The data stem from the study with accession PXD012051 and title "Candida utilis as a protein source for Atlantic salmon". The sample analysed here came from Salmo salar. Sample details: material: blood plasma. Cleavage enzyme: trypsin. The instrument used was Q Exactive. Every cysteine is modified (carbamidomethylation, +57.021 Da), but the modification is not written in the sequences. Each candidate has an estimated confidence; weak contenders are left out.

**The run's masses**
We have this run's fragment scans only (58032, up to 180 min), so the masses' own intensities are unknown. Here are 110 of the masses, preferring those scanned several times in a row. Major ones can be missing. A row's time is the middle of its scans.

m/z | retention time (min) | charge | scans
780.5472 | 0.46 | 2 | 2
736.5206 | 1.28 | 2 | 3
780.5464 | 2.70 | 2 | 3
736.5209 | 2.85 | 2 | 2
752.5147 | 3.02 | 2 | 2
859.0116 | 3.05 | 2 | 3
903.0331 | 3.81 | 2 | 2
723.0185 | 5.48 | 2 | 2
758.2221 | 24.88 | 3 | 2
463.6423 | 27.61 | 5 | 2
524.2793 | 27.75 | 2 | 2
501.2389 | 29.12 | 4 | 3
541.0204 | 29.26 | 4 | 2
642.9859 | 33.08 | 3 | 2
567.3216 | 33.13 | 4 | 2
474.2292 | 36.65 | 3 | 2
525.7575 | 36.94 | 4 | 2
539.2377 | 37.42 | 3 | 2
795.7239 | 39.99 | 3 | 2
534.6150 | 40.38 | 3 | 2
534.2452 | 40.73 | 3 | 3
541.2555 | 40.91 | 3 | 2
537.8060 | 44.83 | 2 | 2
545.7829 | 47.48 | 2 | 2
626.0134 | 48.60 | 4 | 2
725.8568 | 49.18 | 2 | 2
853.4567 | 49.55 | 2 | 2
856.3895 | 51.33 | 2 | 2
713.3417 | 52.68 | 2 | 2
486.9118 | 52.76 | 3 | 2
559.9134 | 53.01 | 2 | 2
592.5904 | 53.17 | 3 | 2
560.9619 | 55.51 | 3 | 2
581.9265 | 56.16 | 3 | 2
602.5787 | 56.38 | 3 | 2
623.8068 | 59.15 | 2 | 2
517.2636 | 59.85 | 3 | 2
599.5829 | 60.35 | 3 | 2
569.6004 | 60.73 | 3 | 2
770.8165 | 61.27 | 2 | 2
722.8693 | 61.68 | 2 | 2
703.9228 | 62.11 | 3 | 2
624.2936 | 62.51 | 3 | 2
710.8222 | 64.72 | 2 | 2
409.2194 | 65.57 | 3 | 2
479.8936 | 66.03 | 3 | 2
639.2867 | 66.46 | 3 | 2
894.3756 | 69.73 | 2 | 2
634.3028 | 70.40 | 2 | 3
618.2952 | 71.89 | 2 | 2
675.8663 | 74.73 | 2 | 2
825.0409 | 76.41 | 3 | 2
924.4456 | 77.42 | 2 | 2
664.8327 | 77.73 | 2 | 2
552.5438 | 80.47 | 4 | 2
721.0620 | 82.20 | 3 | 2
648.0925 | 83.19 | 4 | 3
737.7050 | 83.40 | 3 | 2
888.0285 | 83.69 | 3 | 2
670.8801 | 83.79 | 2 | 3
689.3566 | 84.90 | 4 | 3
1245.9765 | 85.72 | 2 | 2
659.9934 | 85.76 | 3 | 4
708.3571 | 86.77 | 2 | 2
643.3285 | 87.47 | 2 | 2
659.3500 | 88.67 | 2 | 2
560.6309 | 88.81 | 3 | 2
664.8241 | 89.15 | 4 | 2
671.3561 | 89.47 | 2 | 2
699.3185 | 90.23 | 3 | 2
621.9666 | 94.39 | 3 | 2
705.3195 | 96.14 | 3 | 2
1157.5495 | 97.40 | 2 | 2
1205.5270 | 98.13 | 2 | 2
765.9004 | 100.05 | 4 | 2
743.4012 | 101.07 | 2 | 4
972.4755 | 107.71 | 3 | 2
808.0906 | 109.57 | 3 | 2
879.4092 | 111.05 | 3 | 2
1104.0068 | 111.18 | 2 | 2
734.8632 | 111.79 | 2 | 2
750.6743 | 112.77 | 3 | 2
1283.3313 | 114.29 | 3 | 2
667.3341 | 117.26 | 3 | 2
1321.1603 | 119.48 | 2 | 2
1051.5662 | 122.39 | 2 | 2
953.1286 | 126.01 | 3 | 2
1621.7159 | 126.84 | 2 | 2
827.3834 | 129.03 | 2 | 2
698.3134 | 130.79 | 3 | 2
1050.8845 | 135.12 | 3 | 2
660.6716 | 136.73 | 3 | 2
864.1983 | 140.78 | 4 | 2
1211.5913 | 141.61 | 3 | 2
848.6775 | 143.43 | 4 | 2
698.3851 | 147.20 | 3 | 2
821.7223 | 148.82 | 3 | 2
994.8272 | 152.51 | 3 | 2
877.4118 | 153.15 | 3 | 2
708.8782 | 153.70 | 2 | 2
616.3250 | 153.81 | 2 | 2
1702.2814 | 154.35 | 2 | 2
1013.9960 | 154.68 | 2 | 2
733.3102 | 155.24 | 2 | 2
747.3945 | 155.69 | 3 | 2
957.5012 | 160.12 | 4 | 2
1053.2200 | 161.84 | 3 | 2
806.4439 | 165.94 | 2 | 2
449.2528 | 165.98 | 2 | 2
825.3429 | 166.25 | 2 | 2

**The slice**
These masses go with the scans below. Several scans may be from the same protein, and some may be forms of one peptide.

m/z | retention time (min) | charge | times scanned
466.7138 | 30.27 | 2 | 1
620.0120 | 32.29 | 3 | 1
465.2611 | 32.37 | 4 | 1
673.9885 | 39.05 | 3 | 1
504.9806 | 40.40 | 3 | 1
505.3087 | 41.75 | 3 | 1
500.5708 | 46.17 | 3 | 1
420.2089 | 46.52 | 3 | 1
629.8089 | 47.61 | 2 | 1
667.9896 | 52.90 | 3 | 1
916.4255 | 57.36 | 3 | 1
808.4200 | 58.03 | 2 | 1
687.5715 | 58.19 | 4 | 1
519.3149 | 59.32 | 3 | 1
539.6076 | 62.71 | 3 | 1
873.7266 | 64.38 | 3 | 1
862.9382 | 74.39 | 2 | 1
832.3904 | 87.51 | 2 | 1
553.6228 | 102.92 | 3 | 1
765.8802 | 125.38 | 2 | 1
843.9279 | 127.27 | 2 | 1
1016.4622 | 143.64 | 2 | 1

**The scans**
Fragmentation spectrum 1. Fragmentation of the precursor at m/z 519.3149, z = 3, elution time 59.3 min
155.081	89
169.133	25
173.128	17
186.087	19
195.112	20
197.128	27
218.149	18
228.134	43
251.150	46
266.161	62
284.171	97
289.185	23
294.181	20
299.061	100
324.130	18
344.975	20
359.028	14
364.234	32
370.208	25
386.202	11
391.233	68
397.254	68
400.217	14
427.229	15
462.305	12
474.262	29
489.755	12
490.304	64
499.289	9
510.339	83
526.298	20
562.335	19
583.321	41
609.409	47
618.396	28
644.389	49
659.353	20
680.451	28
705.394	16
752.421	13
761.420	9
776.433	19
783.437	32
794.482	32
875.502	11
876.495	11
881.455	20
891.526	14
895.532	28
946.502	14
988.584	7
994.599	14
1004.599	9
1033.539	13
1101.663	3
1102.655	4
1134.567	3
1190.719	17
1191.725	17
Possible identities:
* (carb)-KPPPVVTNAVIIHK, probability 0.85
Annotation:
m/z 251.150: b2-H2O
m/z 266.161: y2-H2O
m/z 284.171: y2
m/z 294.181: internal PPV
m/z 364.234: internal IIH
m/z 386.202: internal VTNA
m/z 391.233: internal PPPV
m/z 397.254: y3
m/z 474.262: b9²⁺
m/z 490.304: internal PPPVV
m/z 510.339: y4
m/z 562.335: b5
m/z 609.409: y5
m/z 644.389: y12²⁺
m/z 680.451: y6
m/z 794.482: y7
m/z 876.495: b8
m/z 895.532: y8
m/z 994.599: y9
m/z 1190.719: y11
m/z 1191.725: y11+i

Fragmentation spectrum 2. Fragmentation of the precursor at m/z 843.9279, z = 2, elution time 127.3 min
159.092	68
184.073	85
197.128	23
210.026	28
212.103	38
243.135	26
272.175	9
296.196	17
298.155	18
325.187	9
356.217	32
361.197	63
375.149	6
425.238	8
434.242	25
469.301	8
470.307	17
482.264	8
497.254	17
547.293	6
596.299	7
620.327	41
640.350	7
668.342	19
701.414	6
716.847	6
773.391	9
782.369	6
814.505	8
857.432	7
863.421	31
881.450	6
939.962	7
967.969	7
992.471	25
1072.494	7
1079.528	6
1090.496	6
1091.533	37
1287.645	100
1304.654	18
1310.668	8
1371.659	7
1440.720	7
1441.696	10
Possible identities:
* (fo)-GWKPVVEGWWGMVK, probability 0.55
* GWK(fo)PVVEGWWGMVK, probability 0.30
Annotation (top candidate):
m/z 159.092: immonium W
m/z 296.196: internal PVV
m/z 375.149: internal WGM
m/z 425.238: internal PVVE
m/z 434.242: y4
m/z 482.264: internal PVVEG
m/z 497.254: b4
m/z 620.327: y5
m/z 668.342: internal PVVEGW
m/z 863.421: y7
m/z 881.450: b8
m/z 992.471: y8
m/z 1091.533: y9
m/z 1287.645: y11
m/z 1441.696: b12

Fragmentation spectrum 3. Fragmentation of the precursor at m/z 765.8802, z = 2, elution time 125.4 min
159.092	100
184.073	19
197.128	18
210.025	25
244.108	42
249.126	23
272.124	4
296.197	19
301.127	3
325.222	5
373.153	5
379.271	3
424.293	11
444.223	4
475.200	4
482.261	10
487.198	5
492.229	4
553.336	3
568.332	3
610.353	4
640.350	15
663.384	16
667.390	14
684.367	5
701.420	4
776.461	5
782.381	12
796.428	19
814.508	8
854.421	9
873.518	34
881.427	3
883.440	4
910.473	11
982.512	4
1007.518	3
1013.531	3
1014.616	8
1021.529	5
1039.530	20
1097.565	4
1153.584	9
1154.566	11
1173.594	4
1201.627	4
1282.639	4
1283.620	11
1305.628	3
Possible identities:
* GWKPVVEGWWGMV, probability 0.99
Annotation:
m/z 159.092: immonium W
m/z 197.128: internal PV
m/z 244.108: b2
m/z 249.126: y2
m/z 296.197: internal PVV
m/z 325.222: internal KPV
m/z 373.153: internal EGW
m/z 424.293: internal KPVV
m/z 482.261: internal PVVEG
m/z 492.229: y4
m/z 568.332: b5
m/z 667.390: b6
m/z 796.428: b7
m/z 1021.529: b9-H2O
m/z 1039.530: b9
m/z 1282.639: b11

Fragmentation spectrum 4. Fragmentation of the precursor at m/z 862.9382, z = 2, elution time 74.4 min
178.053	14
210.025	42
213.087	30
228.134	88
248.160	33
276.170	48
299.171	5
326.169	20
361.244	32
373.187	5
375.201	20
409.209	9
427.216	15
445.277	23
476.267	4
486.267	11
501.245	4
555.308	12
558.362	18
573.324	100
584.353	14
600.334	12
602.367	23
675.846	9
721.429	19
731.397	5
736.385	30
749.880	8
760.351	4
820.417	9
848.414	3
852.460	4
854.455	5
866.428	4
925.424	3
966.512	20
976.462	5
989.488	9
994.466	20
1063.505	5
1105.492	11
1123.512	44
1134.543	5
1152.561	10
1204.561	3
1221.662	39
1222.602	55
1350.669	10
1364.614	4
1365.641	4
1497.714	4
Possible identities:
* LNFKVEEEYPDLTK, probability 0.99
Annotation:
m/z 213.087: internal PD
m/z 228.134: b2
m/z 248.160: y2
m/z 276.170: internal FK
m/z 326.169: internal PDL
m/z 361.244: y3
m/z 375.201: b3
m/z 427.216: internal PDLT
m/z 476.267: y4
m/z 486.267: b4-NH3
m/z 555.308: y5-H2O
m/z 573.324: y5
m/z 584.353: b5-H2O
m/z 602.367: b5
m/z 675.846: y11²⁺
m/z 731.397: b6
m/z 736.385: y6
m/z 848.414: y7-NH3
m/z 976.462: y8-H2O
m/z 989.488: b8
m/z 994.466: y8
m/z 1105.492: y9-H2O
m/z 1123.512: y9
m/z 1134.543: b9-H2O
m/z 1152.561: b9
m/z 1204.561: y10-H2O
m/z 1222.602: y10
m/z 1350.669: y11
m/z 1364.614: b11

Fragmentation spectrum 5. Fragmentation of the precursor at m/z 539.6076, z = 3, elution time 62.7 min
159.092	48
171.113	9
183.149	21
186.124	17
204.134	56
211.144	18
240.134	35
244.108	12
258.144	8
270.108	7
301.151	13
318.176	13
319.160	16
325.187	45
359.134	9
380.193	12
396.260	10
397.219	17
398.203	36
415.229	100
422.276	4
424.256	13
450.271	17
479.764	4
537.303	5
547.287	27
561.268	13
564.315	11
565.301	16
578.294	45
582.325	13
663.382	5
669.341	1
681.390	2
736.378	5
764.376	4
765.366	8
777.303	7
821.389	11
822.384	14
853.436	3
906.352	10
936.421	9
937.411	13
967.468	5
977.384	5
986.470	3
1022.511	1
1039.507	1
Possible identities:
* EKPLNVN(deam)GWYPNGK, probability 0.98
Annotation:
m/z 159.092: immonium W
m/z 183.149: internal PL-CO
m/z 186.124: y2-H2O
m/z 204.134: y2
m/z 211.144: internal PL
m/z 240.134: b2-H2O
m/z 244.108: internal GW
m/z 258.144: b2
m/z 301.151: y3-NH3
m/z 318.176: y3
m/z 325.187: internal PLN
m/z 359.134: internal N(deam)GW
m/z 397.219: y4-H2O
m/z 398.203: y4-NH3
m/z 415.229: y4
m/z 424.256: internal PLNV
m/z 450.271: b4-H2O
m/z 561.268: y5-NH3
m/z 564.315: b5-H2O
m/z 565.301: b5-NH3
m/z 578.294: y5
m/z 582.325: b5
m/z 663.382: b6-H2O
m/z 681.390: b6
m/z 764.376: y6
m/z 821.389: y7
m/z 853.436: b8
m/z 936.421: y8
m/z 1039.507: b9

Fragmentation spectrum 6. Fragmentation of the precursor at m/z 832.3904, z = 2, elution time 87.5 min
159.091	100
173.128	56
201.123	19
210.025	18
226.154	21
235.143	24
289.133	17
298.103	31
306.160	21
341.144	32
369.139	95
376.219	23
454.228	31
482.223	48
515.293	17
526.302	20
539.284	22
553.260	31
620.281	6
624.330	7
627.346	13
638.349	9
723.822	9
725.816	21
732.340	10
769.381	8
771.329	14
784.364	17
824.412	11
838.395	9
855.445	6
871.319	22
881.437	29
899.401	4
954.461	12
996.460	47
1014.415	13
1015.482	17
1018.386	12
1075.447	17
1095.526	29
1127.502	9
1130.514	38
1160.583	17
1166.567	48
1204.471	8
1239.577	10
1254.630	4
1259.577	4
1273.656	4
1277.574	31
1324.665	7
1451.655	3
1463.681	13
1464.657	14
Possible identities:
* TVWFDCDLTHEIK, probability 0.99
Annotation:
m/z 159.091: immonium W
m/z 173.128: a2
m/z 201.123: b2
m/z 526.302: y4
m/z 627.346: y5
m/z 723.822: y11-NH3²⁺
m/z 732.340: y11²⁺
m/z 855.445: y7
m/z 1015.482: y8
m/z 1130.514: y9
m/z 1259.577: y10-H2O
m/z 1277.574: y10
m/z 1463.681: y11

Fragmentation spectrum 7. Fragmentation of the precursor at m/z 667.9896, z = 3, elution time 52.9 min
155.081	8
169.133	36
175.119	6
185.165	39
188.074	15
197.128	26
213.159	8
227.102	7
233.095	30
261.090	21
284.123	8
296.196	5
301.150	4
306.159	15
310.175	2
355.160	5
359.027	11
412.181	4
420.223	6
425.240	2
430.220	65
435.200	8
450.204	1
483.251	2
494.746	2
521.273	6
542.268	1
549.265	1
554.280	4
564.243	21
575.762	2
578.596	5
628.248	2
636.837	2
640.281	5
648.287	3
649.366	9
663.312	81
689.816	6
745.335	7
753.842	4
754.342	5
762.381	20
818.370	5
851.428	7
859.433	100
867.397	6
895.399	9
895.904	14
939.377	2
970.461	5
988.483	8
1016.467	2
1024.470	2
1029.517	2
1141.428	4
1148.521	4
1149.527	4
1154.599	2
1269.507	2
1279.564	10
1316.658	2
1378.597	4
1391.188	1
Possible identities:
* LVGPEQVMCHSDKTWSK, probability 0.99
Annotation:
m/z 185.165: a2
m/z 213.159: b2
m/z 284.123: internal GPE
m/z 355.160: internal PEQ
m/z 412.181: internal GPEQ
m/z 420.223: y3
m/z 494.746: y8²⁺
m/z 521.273: y4
m/z 640.281: y10²⁺
m/z 649.366: y5
m/z 689.816: y11²⁺
m/z 745.335: y12-NH3²⁺
m/z 753.842: y12²⁺
m/z 754.342: y12²⁺+i
m/z 818.370: y13²⁺
m/z 851.428: y7
m/z 895.399: y15²⁺
m/z 895.904: y15²⁺+i
m/z 970.461: y8-H2O
m/z 988.483: y8
m/z 1148.521: y9
m/z 1149.527: y9+i
m/z 1279.564: y10

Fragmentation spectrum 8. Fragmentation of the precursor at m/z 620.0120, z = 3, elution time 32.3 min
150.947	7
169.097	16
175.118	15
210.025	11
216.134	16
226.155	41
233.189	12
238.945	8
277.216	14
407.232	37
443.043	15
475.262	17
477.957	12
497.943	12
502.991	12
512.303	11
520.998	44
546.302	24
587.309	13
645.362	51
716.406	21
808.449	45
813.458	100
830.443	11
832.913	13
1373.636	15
Possible identities:
* TGPKPFTTSKPAVAAAASR, probability 0.90
Annotation:
m/z 169.097: internal PA
m/z 175.118: y1
m/z 216.134: internal SK
m/z 226.155: internal PK
m/z 407.232: y9²⁺
m/z 475.262: y5
m/z 546.302: y6
m/z 645.362: y7
m/z 716.406: y8
m/z 813.458: y9
m/z 830.443: b8

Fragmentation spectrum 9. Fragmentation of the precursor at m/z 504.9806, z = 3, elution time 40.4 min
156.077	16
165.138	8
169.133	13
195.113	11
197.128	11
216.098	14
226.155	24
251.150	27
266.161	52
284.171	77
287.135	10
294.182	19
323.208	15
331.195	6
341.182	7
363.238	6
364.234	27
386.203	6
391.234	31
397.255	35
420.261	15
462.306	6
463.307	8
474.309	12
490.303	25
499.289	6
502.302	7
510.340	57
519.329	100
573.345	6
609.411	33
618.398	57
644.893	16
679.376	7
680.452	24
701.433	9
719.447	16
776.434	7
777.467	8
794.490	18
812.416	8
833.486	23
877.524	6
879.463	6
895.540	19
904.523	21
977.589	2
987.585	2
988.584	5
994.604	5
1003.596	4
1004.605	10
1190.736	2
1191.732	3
Against scan 1, the neutral mass is about 43.00 Da lighter. Shared peaks include scan 1's y3, y4, y5, y6, y7, y8, y9 and y11. Shifted by that mass: scan 1's b5 to 519.329, b8 to 833.486.
Possible identities:
* KPPPVVTNAVIIHK, probability 0.99
Annotation:
m/z 169.133: internal PV-CO
m/z 195.113: internal PP
m/z 197.128: internal PV
m/z 216.098: internal TN
m/z 226.155: b2
m/z 251.150: internal IH
m/z 266.161: y2-H2O
m/z 284.171: y2
m/z 287.135: internal TNA
m/z 294.182: internal PPV
m/z 323.208: b3
m/z 364.234: internal IIH
m/z 386.203: internal VTNA
m/z 391.234: internal PPPV
m/z 397.255: y3
m/z 420.261: b4
m/z 463.307: internal VIIH
m/z 490.303: internal PPPVV
m/z 502.302: b10²⁺
m/z 510.340: y4
m/z 519.329: b5
m/z 609.411: y5
m/z 618.398: b6
m/z 680.452: y6
m/z 701.433: b7-H2O
m/z 719.447: b7
m/z 777.467: y7-NH3
m/z 794.490: y7
m/z 833.486: b8
m/z 877.524: y8-H2O
m/z 895.540: y8
m/z 904.523: b9
m/z 977.589: y9-NH3
m/z 994.604: y9
m/z 1003.596: b10
m/z 1190.736: y11
m/z 1191.732: y11+i

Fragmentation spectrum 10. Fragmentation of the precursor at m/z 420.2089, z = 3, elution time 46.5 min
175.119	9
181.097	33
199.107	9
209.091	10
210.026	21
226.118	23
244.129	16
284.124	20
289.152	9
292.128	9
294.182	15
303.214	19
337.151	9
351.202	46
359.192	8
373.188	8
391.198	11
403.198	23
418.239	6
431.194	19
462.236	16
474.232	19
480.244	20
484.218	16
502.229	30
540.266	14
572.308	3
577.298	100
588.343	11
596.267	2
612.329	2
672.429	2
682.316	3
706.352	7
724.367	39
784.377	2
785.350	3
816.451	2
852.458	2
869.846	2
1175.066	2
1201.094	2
Possible identities:
* YQDKFPEGFK, probability 0.99
Annotation:
m/z 244.129: internal DK
m/z 284.124: internal PEG
m/z 289.152: y5²⁺
m/z 292.128: b2
m/z 294.182: y2
m/z 351.202: y3
m/z 391.198: internal DKF
m/z 431.194: internal FPEG
m/z 462.236: y4-H2O
m/z 480.244: y4
m/z 577.298: y5
m/z 682.316: b5
m/z 706.352: y6-H2O
m/z 724.367: y6
m/z 852.458: y7

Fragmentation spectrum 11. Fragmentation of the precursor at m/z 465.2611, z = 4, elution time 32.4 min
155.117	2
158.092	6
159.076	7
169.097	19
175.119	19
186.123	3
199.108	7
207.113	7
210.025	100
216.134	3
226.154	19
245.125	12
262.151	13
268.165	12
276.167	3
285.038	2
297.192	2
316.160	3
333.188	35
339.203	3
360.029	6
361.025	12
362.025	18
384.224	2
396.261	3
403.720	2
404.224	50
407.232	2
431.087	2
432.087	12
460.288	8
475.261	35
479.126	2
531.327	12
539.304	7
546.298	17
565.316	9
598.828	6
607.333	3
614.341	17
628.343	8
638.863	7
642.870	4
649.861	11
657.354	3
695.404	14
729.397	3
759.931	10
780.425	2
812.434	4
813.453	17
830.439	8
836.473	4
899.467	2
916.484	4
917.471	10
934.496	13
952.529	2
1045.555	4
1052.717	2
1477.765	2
The same neutral mass as scan 8, in a different charge state and at about the same time. Recurring here: that scan's b8, y1, y5, y6, y9 and y9²⁺.
Possible identities:
* TGPKPFTTSKPAVAAAASR, probability 0.99
Annotation:
m/z 158.092: y1-NH3
m/z 159.076: b2
m/z 169.097: internal PA
m/z 175.119: y1
m/z 216.134: internal SK
m/z 226.154: internal PK
m/z 245.125: y2-NH3
m/z 262.151: y2
m/z 268.165: internal PAV
m/z 297.192: internal KPA
m/z 316.160: y3-NH3
m/z 333.188: y3
m/z 339.203: internal PAVA
m/z 384.224: b4
m/z 396.261: internal KPAV
m/z 404.224: y4
m/z 407.232: y9²⁺
m/z 475.261: y5
m/z 546.298: y6
m/z 565.316: y12²⁺
m/z 607.333: b12²⁺
m/z 628.343: b6
m/z 729.397: b7
m/z 812.434: b8-H2O
m/z 813.453: y9
m/z 830.439: b8
m/z 899.467: b9-H2O
m/z 917.471: b9

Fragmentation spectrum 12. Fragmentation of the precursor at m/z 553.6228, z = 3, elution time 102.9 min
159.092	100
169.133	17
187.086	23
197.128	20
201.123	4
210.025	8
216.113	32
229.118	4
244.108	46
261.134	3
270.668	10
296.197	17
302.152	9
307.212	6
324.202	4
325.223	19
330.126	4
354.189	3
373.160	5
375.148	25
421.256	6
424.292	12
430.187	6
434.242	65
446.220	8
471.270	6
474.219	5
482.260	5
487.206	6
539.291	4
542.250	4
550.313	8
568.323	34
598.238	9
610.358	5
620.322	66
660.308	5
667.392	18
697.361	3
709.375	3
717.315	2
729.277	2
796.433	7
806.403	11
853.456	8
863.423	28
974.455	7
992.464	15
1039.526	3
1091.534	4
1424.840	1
Compared with scan 3, this peptide measures about 128.10 Da heavier. Shared peaks include scan 3's b2, b5, b6, b7 and b9. Moved by the same mass: scan 3's y4 to 620.322 (y5 here).
Possible identities:
* GWKPVVEGWWGMVK, probability 0.99
Annotation:
m/z 159.092: immonium W
m/z 169.133: internal PV-CO
m/z 197.128: internal PV
m/z 201.123: internal VE-CO
m/z 216.113: a2
m/z 229.118: internal VE
m/z 244.108: b2
m/z 296.197: internal PVV
m/z 302.152: y5-NH3²⁺
m/z 325.223: internal KPV
m/z 354.189: b3-H2O
m/z 375.148: internal WGM
m/z 424.292: internal KPVV
m/z 430.187: internal GWW
m/z 434.242: y4
m/z 474.219: internal WGMV
m/z 482.260: internal PVVEG
m/z 487.206: internal GWWG
m/z 550.313: b5-H2O
m/z 568.323: b5
m/z 620.322: y5
m/z 667.392: b6
m/z 796.433: b7
m/z 806.403: y6
m/z 853.456: b8
m/z 863.423: y7
m/z 974.455: y8-H2O
m/z 992.464: y8
m/z 1039.526: b9
m/z 1091.534: y9

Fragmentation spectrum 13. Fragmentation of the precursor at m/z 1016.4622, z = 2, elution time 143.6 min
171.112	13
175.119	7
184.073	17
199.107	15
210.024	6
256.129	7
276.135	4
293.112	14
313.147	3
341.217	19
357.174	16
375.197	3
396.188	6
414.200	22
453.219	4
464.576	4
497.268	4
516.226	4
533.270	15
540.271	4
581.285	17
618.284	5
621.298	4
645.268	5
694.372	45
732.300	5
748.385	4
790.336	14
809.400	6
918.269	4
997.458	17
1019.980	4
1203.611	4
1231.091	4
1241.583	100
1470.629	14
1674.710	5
Possible identities:
* GLWGFYSFPECFNNHR as its M+1 isotope, probability 0.65
Annotation:
m/z 171.112: b2
m/z 175.119: y1
m/z 540.271: y4
m/z 645.268: y10-H2O²⁺
m/z 1470.629: y11
m/z 1674.710: y13

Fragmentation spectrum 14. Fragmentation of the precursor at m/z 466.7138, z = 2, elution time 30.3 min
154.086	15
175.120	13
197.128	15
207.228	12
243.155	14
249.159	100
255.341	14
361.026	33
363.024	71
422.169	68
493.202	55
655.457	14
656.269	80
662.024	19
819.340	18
Possible identities:
* LYYACDK, probability 0.98
Annotation:
m/z 249.159: a2
m/z 422.169: y3
m/z 493.202: y4
m/z 656.269: y5
m/z 819.340: y6

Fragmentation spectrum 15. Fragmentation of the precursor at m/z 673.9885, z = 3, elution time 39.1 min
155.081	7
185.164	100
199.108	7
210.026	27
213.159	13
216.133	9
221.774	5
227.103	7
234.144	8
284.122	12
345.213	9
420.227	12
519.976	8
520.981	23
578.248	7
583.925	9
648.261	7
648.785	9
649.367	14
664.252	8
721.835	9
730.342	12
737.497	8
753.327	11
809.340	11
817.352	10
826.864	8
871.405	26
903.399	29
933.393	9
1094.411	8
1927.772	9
Possible identities:
* LVGPEQVM(ox)CHSDKTWSK as its M+2 isotope, probability 0.85
Annotation:
m/z 155.081: internal GP
m/z 185.164: a2
m/z 199.108: internal PE-CO
m/z 213.159: b2
m/z 216.133: y2-H2O
m/z 227.103: internal PE
m/z 234.144: y2
m/z 284.122: internal GPE
m/z 420.227: y3
m/z 649.367: y5
m/z 753.327: y12-NH3²⁺
m/z 817.352: y13-H2O²⁺
m/z 871.405: y15-CH4SO²⁺
m/z 903.399: y15²⁺

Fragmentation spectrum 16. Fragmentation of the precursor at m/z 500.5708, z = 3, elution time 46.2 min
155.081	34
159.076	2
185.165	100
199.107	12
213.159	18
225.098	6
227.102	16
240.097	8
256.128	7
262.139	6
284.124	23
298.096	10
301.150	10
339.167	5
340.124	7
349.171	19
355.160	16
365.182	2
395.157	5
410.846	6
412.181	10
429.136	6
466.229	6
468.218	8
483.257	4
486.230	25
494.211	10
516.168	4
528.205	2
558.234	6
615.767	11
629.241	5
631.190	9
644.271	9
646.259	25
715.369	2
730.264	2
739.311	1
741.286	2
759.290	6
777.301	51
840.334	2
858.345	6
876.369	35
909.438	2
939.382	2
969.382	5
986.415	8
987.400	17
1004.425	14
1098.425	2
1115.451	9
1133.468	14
Compared with scan 7, the neutral mass is about 502.26 Da lighter. Shared peaks include that scan's b2. Shifted by that mass, divided by the ion's charge: scan 7's y7 to 349.171 (y3 here), y8 to 486.230 (y4 here), y9 to 646.259 (y5 here), y10 to 777.301 (y6 here), y15²⁺ to 644.271 (y11²⁺ here).
Possible identities:
* LVGPEQVMCHSDK, probability 0.99
Annotation:
m/z 155.081: internal GP
m/z 185.165: a2
m/z 199.107: internal PE-CO
m/z 213.159: b2
m/z 225.098: internal HS
m/z 227.102: internal PE
m/z 262.139: y2
m/z 284.124: internal GPE
m/z 298.096: internal CH
m/z 340.124: internal HSD
m/z 349.171: y3
m/z 355.160: internal PEQ
m/z 410.846: y10³⁺
m/z 412.181: internal GPEQ
m/z 429.136: internal MCH
m/z 468.218: y4-H2O
m/z 486.230: y4
m/z 516.168: internal MCHS
m/z 528.205: internal VMCH
m/z 558.234: y9-H2O²⁺
m/z 615.767: y10²⁺
m/z 644.271: y11²⁺
m/z 646.259: y5
m/z 759.290: y6-H2O
m/z 777.301: y6
m/z 876.369: y7
m/z 986.415: y8-H2O
m/z 987.400: y8-NH3
m/z 1004.425: y8
m/z 1115.451: y9-H2O
m/z 1133.468: y9

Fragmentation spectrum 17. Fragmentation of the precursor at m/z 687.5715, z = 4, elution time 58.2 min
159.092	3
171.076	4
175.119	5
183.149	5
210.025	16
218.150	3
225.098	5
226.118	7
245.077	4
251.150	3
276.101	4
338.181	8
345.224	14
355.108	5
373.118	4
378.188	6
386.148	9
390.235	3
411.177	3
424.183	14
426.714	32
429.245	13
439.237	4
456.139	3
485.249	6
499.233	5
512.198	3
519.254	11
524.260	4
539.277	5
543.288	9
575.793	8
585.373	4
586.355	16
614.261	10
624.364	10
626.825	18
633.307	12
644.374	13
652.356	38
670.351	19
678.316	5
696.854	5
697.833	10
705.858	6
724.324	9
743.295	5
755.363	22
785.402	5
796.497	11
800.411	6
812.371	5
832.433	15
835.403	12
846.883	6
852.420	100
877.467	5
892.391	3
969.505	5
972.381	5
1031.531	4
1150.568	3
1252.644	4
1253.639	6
Possible identities:
* KWSHIPQCIDENNCIPPDNPNAK, probability 0.99
Annotation:
m/z 159.092: immonium W
m/z 218.150: y2
m/z 225.098: internal SH
m/z 226.118: internal PQ
m/z 245.077: internal DE
m/z 251.150: internal HI
m/z 338.181: internal SHI
m/z 378.188: y7²⁺
m/z 386.148: internal PQC
m/z 411.177: internal WSH
m/z 424.183: internal PPDN
m/z 426.714: y8²⁺
m/z 429.245: y4
m/z 439.237: b7²⁺
m/z 499.233: internal IPQC
m/z 519.254: b8²⁺
m/z 524.260: internal WSHI
m/z 539.277: b4
m/z 543.288: y5
m/z 575.793: b9²⁺
m/z 614.261: internal PQCID
m/z 624.364: a5
m/z 633.307: b10²⁺
m/z 652.356: b5
m/z 697.833: b11²⁺
m/z 755.363: y7
m/z 846.883: y15-H2O²⁺
m/z 852.420: y8
m/z 877.467: b7

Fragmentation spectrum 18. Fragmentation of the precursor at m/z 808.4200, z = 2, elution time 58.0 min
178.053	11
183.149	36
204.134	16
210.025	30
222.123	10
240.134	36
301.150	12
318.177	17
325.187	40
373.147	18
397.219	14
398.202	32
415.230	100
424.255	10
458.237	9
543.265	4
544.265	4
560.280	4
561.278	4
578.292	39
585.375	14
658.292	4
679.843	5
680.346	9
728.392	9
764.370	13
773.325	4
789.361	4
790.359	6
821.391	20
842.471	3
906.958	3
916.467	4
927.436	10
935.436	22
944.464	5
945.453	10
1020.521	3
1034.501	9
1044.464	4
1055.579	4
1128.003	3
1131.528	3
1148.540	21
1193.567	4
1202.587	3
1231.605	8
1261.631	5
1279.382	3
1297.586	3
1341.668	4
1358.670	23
Compared with scan 5, the neutral mass is about 0.98 Da lighter. Shared peaks include that scan's y2, y3, y4, y5, y6 and y7. Moved by the same mass: that scan's y8 to 935.436.
Possible identities:
* EKPLNVNGWYPNGK, probability 0.90
Annotation:
m/z 204.134: y2
m/z 240.134: b2-H2O
m/z 301.150: y3-NH3
m/z 318.177: y3
m/z 325.187: internal PLN
m/z 397.219: y4-H2O
m/z 398.202: y4-NH3
m/z 415.230: y4
m/z 424.255: internal PLNV
m/z 578.292: y5
m/z 679.843: y12²⁺
m/z 764.370: y6
m/z 821.391: y7
m/z 935.436: y8
m/z 1020.521: b9-H2O
m/z 1034.501: y9
m/z 1131.528: y10-NH3
m/z 1148.540: y10
m/z 1261.631: y11
m/z 1341.668: y12-NH3
m/z 1358.670: y12

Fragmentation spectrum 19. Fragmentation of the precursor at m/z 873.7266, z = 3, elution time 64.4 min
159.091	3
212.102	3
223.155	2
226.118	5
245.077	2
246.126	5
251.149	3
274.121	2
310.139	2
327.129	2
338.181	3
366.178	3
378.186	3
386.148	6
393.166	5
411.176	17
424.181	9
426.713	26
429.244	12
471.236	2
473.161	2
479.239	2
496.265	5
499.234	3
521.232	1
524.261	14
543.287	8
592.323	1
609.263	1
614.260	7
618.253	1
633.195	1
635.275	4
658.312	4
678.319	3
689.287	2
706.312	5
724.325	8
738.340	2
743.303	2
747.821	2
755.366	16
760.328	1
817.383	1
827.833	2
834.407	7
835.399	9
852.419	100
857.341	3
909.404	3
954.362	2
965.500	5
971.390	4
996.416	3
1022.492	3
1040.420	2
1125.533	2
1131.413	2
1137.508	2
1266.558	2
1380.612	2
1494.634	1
Against scan 17, the neutral mass is about 128.10 Da lighter. The peaks in common include that scan's y4, y5, y7, y7²⁺, y8 and y8²⁺. Moved by the same mass: that scan's b4 to 411.176 (b3 here), b5 to 524.261 (b4 here).
Possible identities:
* WSHIPQCIDENNCIPPDNPNAK, probability 0.99
Annotation:
m/z 159.091: immonium W
m/z 212.102: internal NP
m/z 223.155: internal HI-CO
m/z 226.118: internal PQ
m/z 245.077: internal DE
m/z 246.126: a2
m/z 251.149: internal HI
m/z 274.121: b2
m/z 310.139: internal PPD
m/z 327.129: internal PDN
m/z 338.181: internal SHI
m/z 366.178: b6-H2O²⁺
m/z 378.186: y7²⁺
m/z 386.148: internal PQC
m/z 393.166: b3-H2O
m/z 411.176: b3
m/z 424.181: internal PPDN
m/z 426.713: y8²⁺
m/z 429.244: y4
m/z 473.161: internal DENN
m/z 496.265: a4
m/z 499.234: internal IPQC
m/z 521.232: internal PPDNP
m/z 524.261: b4
m/z 543.287: y5
m/z 609.263: internal PDNPNA
m/z 614.260: internal PQCID
m/z 635.275: internal PPDNPN
m/z 658.312: y6
m/z 738.340: y7-NH3
m/z 743.303: internal PQCIDE
m/z 747.821: b12²⁺
m/z 755.366: y7
m/z 827.833: b13²⁺
m/z 834.407: y8-H2O
m/z 835.399: y8-NH3
m/z 852.419: y8
m/z 909.404: b7
m/z 965.500: y9
m/z 1022.492: b8
m/z 1125.533: y10
m/z 1137.508: b9
m/z 1266.558: b10
m/z 1380.612: b11
m/z 1494.634: b12

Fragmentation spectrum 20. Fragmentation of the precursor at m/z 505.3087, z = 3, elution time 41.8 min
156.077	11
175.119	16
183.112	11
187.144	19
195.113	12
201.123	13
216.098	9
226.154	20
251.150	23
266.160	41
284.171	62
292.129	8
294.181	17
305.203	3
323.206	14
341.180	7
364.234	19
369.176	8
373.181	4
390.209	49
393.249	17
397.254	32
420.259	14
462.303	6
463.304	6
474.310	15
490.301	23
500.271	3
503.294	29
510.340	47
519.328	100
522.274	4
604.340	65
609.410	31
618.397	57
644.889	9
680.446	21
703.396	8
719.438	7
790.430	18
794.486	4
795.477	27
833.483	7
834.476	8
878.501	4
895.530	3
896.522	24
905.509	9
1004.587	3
Against scan 9, this peptide measures about 0.98 Da heavier. Shared peaks include scan 9's b5, b6, b7, y2, y3, y4, y5 and y6. Shifted by that mass: that scan's b8 to 834.476, b9 to 905.509, b10 to 1004.587, y7 to 795.477, y8 to 896.522.
Possible identities:
* KPPPVVTN(deam)AVIIHK, probability 0.98
Annotation:
m/z 183.112: internal VT-H2O
m/z 195.113: internal PP
m/z 201.123: internal VT
m/z 226.154: b2
m/z 251.150: internal IH
m/z 266.160: y2-H2O
m/z 284.171: y2
m/z 294.181: internal PPV
m/z 305.203: y5²⁺
m/z 323.206: b3
m/z 364.234: internal IIH
m/z 393.249: internal PPVV
m/z 397.254: y3
m/z 420.259: b4
m/z 463.304: internal VIIH
m/z 490.301: internal PPPVV
m/z 510.340: y4
m/z 519.328: b5
m/z 609.410: y5
m/z 618.397: b6
m/z 644.889: y12²⁺
m/z 680.446: y6
m/z 719.438: b7
m/z 795.477: y7
m/z 834.476: b8
m/z 878.501: y8-H2O
m/z 896.522: y8
m/z 905.509: b9
m/z 1004.587: b10

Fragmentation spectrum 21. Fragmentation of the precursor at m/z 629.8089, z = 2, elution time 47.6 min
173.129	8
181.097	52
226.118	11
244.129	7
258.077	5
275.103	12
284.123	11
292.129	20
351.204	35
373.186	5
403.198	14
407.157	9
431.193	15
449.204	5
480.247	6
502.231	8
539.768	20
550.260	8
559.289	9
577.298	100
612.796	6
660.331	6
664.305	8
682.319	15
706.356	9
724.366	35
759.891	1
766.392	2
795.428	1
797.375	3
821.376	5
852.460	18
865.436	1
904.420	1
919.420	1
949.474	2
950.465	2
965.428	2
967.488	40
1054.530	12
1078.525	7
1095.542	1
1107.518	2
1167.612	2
The same neutral mass as scan 10, in a different charge state. Shared peaks include that scan's b2, b5, y3, y4, y5, y6 and y7.
Possible identities:
* YQDKFPEGFK, probability 0.99
Annotation:
m/z 244.129: internal DK
m/z 275.103: b2-NH3
m/z 284.123: internal PEG
m/z 292.129: b2
m/z 351.204: y3
m/z 407.157: b3
m/z 431.193: internal FPEG
m/z 480.247: y4
m/z 539.768: y9-NH3²⁺
m/z 559.289: y5-H2O
m/z 577.298: y5
m/z 664.305: b5-H2O
m/z 682.319: b5
m/z 706.356: y6-H2O
m/z 724.366: y6
m/z 852.460: y7
m/z 949.474: y8-H2O
m/z 950.465: y8-NH3
m/z 965.428: b8
m/z 967.488: y8
m/z 1078.525: y9-NH3
m/z 1095.542: y9

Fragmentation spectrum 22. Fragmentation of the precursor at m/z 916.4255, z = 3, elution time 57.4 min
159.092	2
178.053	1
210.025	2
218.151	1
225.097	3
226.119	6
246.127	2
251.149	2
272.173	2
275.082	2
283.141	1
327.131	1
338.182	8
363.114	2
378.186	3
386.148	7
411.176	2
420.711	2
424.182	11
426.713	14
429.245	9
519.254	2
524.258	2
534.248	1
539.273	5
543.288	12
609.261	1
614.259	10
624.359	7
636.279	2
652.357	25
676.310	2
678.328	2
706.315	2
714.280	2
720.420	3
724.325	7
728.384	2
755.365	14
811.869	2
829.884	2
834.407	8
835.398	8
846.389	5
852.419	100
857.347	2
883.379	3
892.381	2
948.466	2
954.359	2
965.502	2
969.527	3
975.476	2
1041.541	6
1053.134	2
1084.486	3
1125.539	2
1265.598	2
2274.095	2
Same neutral mass as scan 17, at another charge. Recurring here: that scan's b8²⁺, y2, y4, y5, y7, y7²⁺, y8 and y8²⁺.
Possible identities:
* KWSHIPQCIDENNCIPPDNPNAK, probability 0.99
Annotation:
m/z 159.092: immonium W
m/z 218.151: y2
m/z 225.097: internal SH
m/z 226.119: internal PQ
m/z 251.149: internal HI
m/z 275.082: internal NC
m/z 283.141: internal PNA
m/z 327.131: internal PDN
m/z 338.182: internal SHI
m/z 378.186: y7²⁺
m/z 386.148: internal PQC
m/z 411.176: internal WSH
m/z 424.182: internal PPDN
m/z 426.713: y8²⁺
m/z 429.245: y4
m/z 519.254: b8²⁺
m/z 524.258: internal WSHI
m/z 539.273: b4
m/z 543.288: y5
m/z 609.261: internal PDNPNA
m/z 614.259: internal PQCID
m/z 624.359: a5
m/z 652.357: b5
m/z 755.365: y7
m/z 811.869: b13²⁺
m/z 834.407: y8-H2O
m/z 835.398: y8-NH3
m/z 852.419: y8
m/z 883.379: b14-NH3²⁺
m/z 948.466: y9-NH3
m/z 965.502: y9
m/z 1125.539: y10
m/z 1265.598: b10

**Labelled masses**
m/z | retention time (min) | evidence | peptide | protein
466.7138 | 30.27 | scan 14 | LYYACDK | Complement factor H-like (A0ABM3EHC4)
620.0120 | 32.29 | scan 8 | TGPKPFTTSKPAVAAAASR | CAP1
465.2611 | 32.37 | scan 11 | TGPKPFTTSKPAVAAAASR | CAP1
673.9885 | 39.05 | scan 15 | LVGPEQVM(ox)CHSDKTWSK as its M+2 isotope | Complement factor H-like (A0ABM3EHC4)
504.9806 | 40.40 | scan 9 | KPPPVVTNAVIIHK | Complement factor H-like (A0ABM3EHC4)
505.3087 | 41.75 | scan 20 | KPPPVVTN(deam)AVIIHK | Complement factor H-like (A0ABM3EHC4)
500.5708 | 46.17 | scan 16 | LVGPEQVMCHSDK | Complement factor H-like (A0ABM3EHC4)
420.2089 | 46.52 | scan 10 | YQDKFPEGFK | Complement factor H-like (A0ABM3EHC4)
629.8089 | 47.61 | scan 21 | YQDKFPEGFK | Complement factor H-like (A0ABM3EHC4)
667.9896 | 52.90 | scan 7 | LVGPEQVMCHSDKTWSK | Complement factor H-like (A0ABM3EHC4)
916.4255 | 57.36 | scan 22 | KWSHIPQCIDENNCIPPDNPNAK | Complement factor H-like (A0ABM3EHC4)
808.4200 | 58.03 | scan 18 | EKPLNVNGWYPNGK | Complement factor H-like (A0ABM3EHC4)
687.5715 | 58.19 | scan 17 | KWSHIPQCIDENNCIPPDNPNAK | Complement factor H-like (A0ABM3EHC4)
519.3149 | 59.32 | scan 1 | (carb)-KPPPVVTNAVIIHK | Complement factor H-like (A0ABM3EHC4)
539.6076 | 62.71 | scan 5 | EKPLNVN(deam)GWYPNGK | Complement factor H-like (A0ABM3EHC4)
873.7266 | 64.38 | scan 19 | WSHIPQCIDENNCIPPDNPNAK | Complement factor H-like (A0ABM3EHC4)
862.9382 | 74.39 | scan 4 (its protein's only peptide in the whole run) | LNFKVEEEYPDLTK | ckm2 (rests on one peptide)
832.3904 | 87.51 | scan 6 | TVWFDCDLTHEIK | Complement factor H-like (A0ABM3EHC4)
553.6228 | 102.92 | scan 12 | GWKPVVEGWWGMVK | Complement factor H-like (A0ABM3EHC4)
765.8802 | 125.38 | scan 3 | GWKPVVEGWWGMV | Complement factor H-like (A0ABM3EHC4)
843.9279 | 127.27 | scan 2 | (fo)-GWKPVVEGWWGMVK (site uncertain) | Complement factor H-like (A0ABM3EHC4)
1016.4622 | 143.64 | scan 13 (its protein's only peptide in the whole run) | GLWGFYSFPECFNNHR as its M+1 isotope (uncertain) | hyal3, if the peptide is right (rests on one peptide)

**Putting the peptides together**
- Scans 1, 2, 3, 5, 6, 7, 9, 10, 12, 14, 15, 16, 17, 18, 19, 20, 21 and 22: 11 peptides of Complement factor H-like (LOC106598656, A0ABM3EHC4). These scans cover residues 59-79, 84-133, 160-183 and 1258-1274 of its 1299 residues.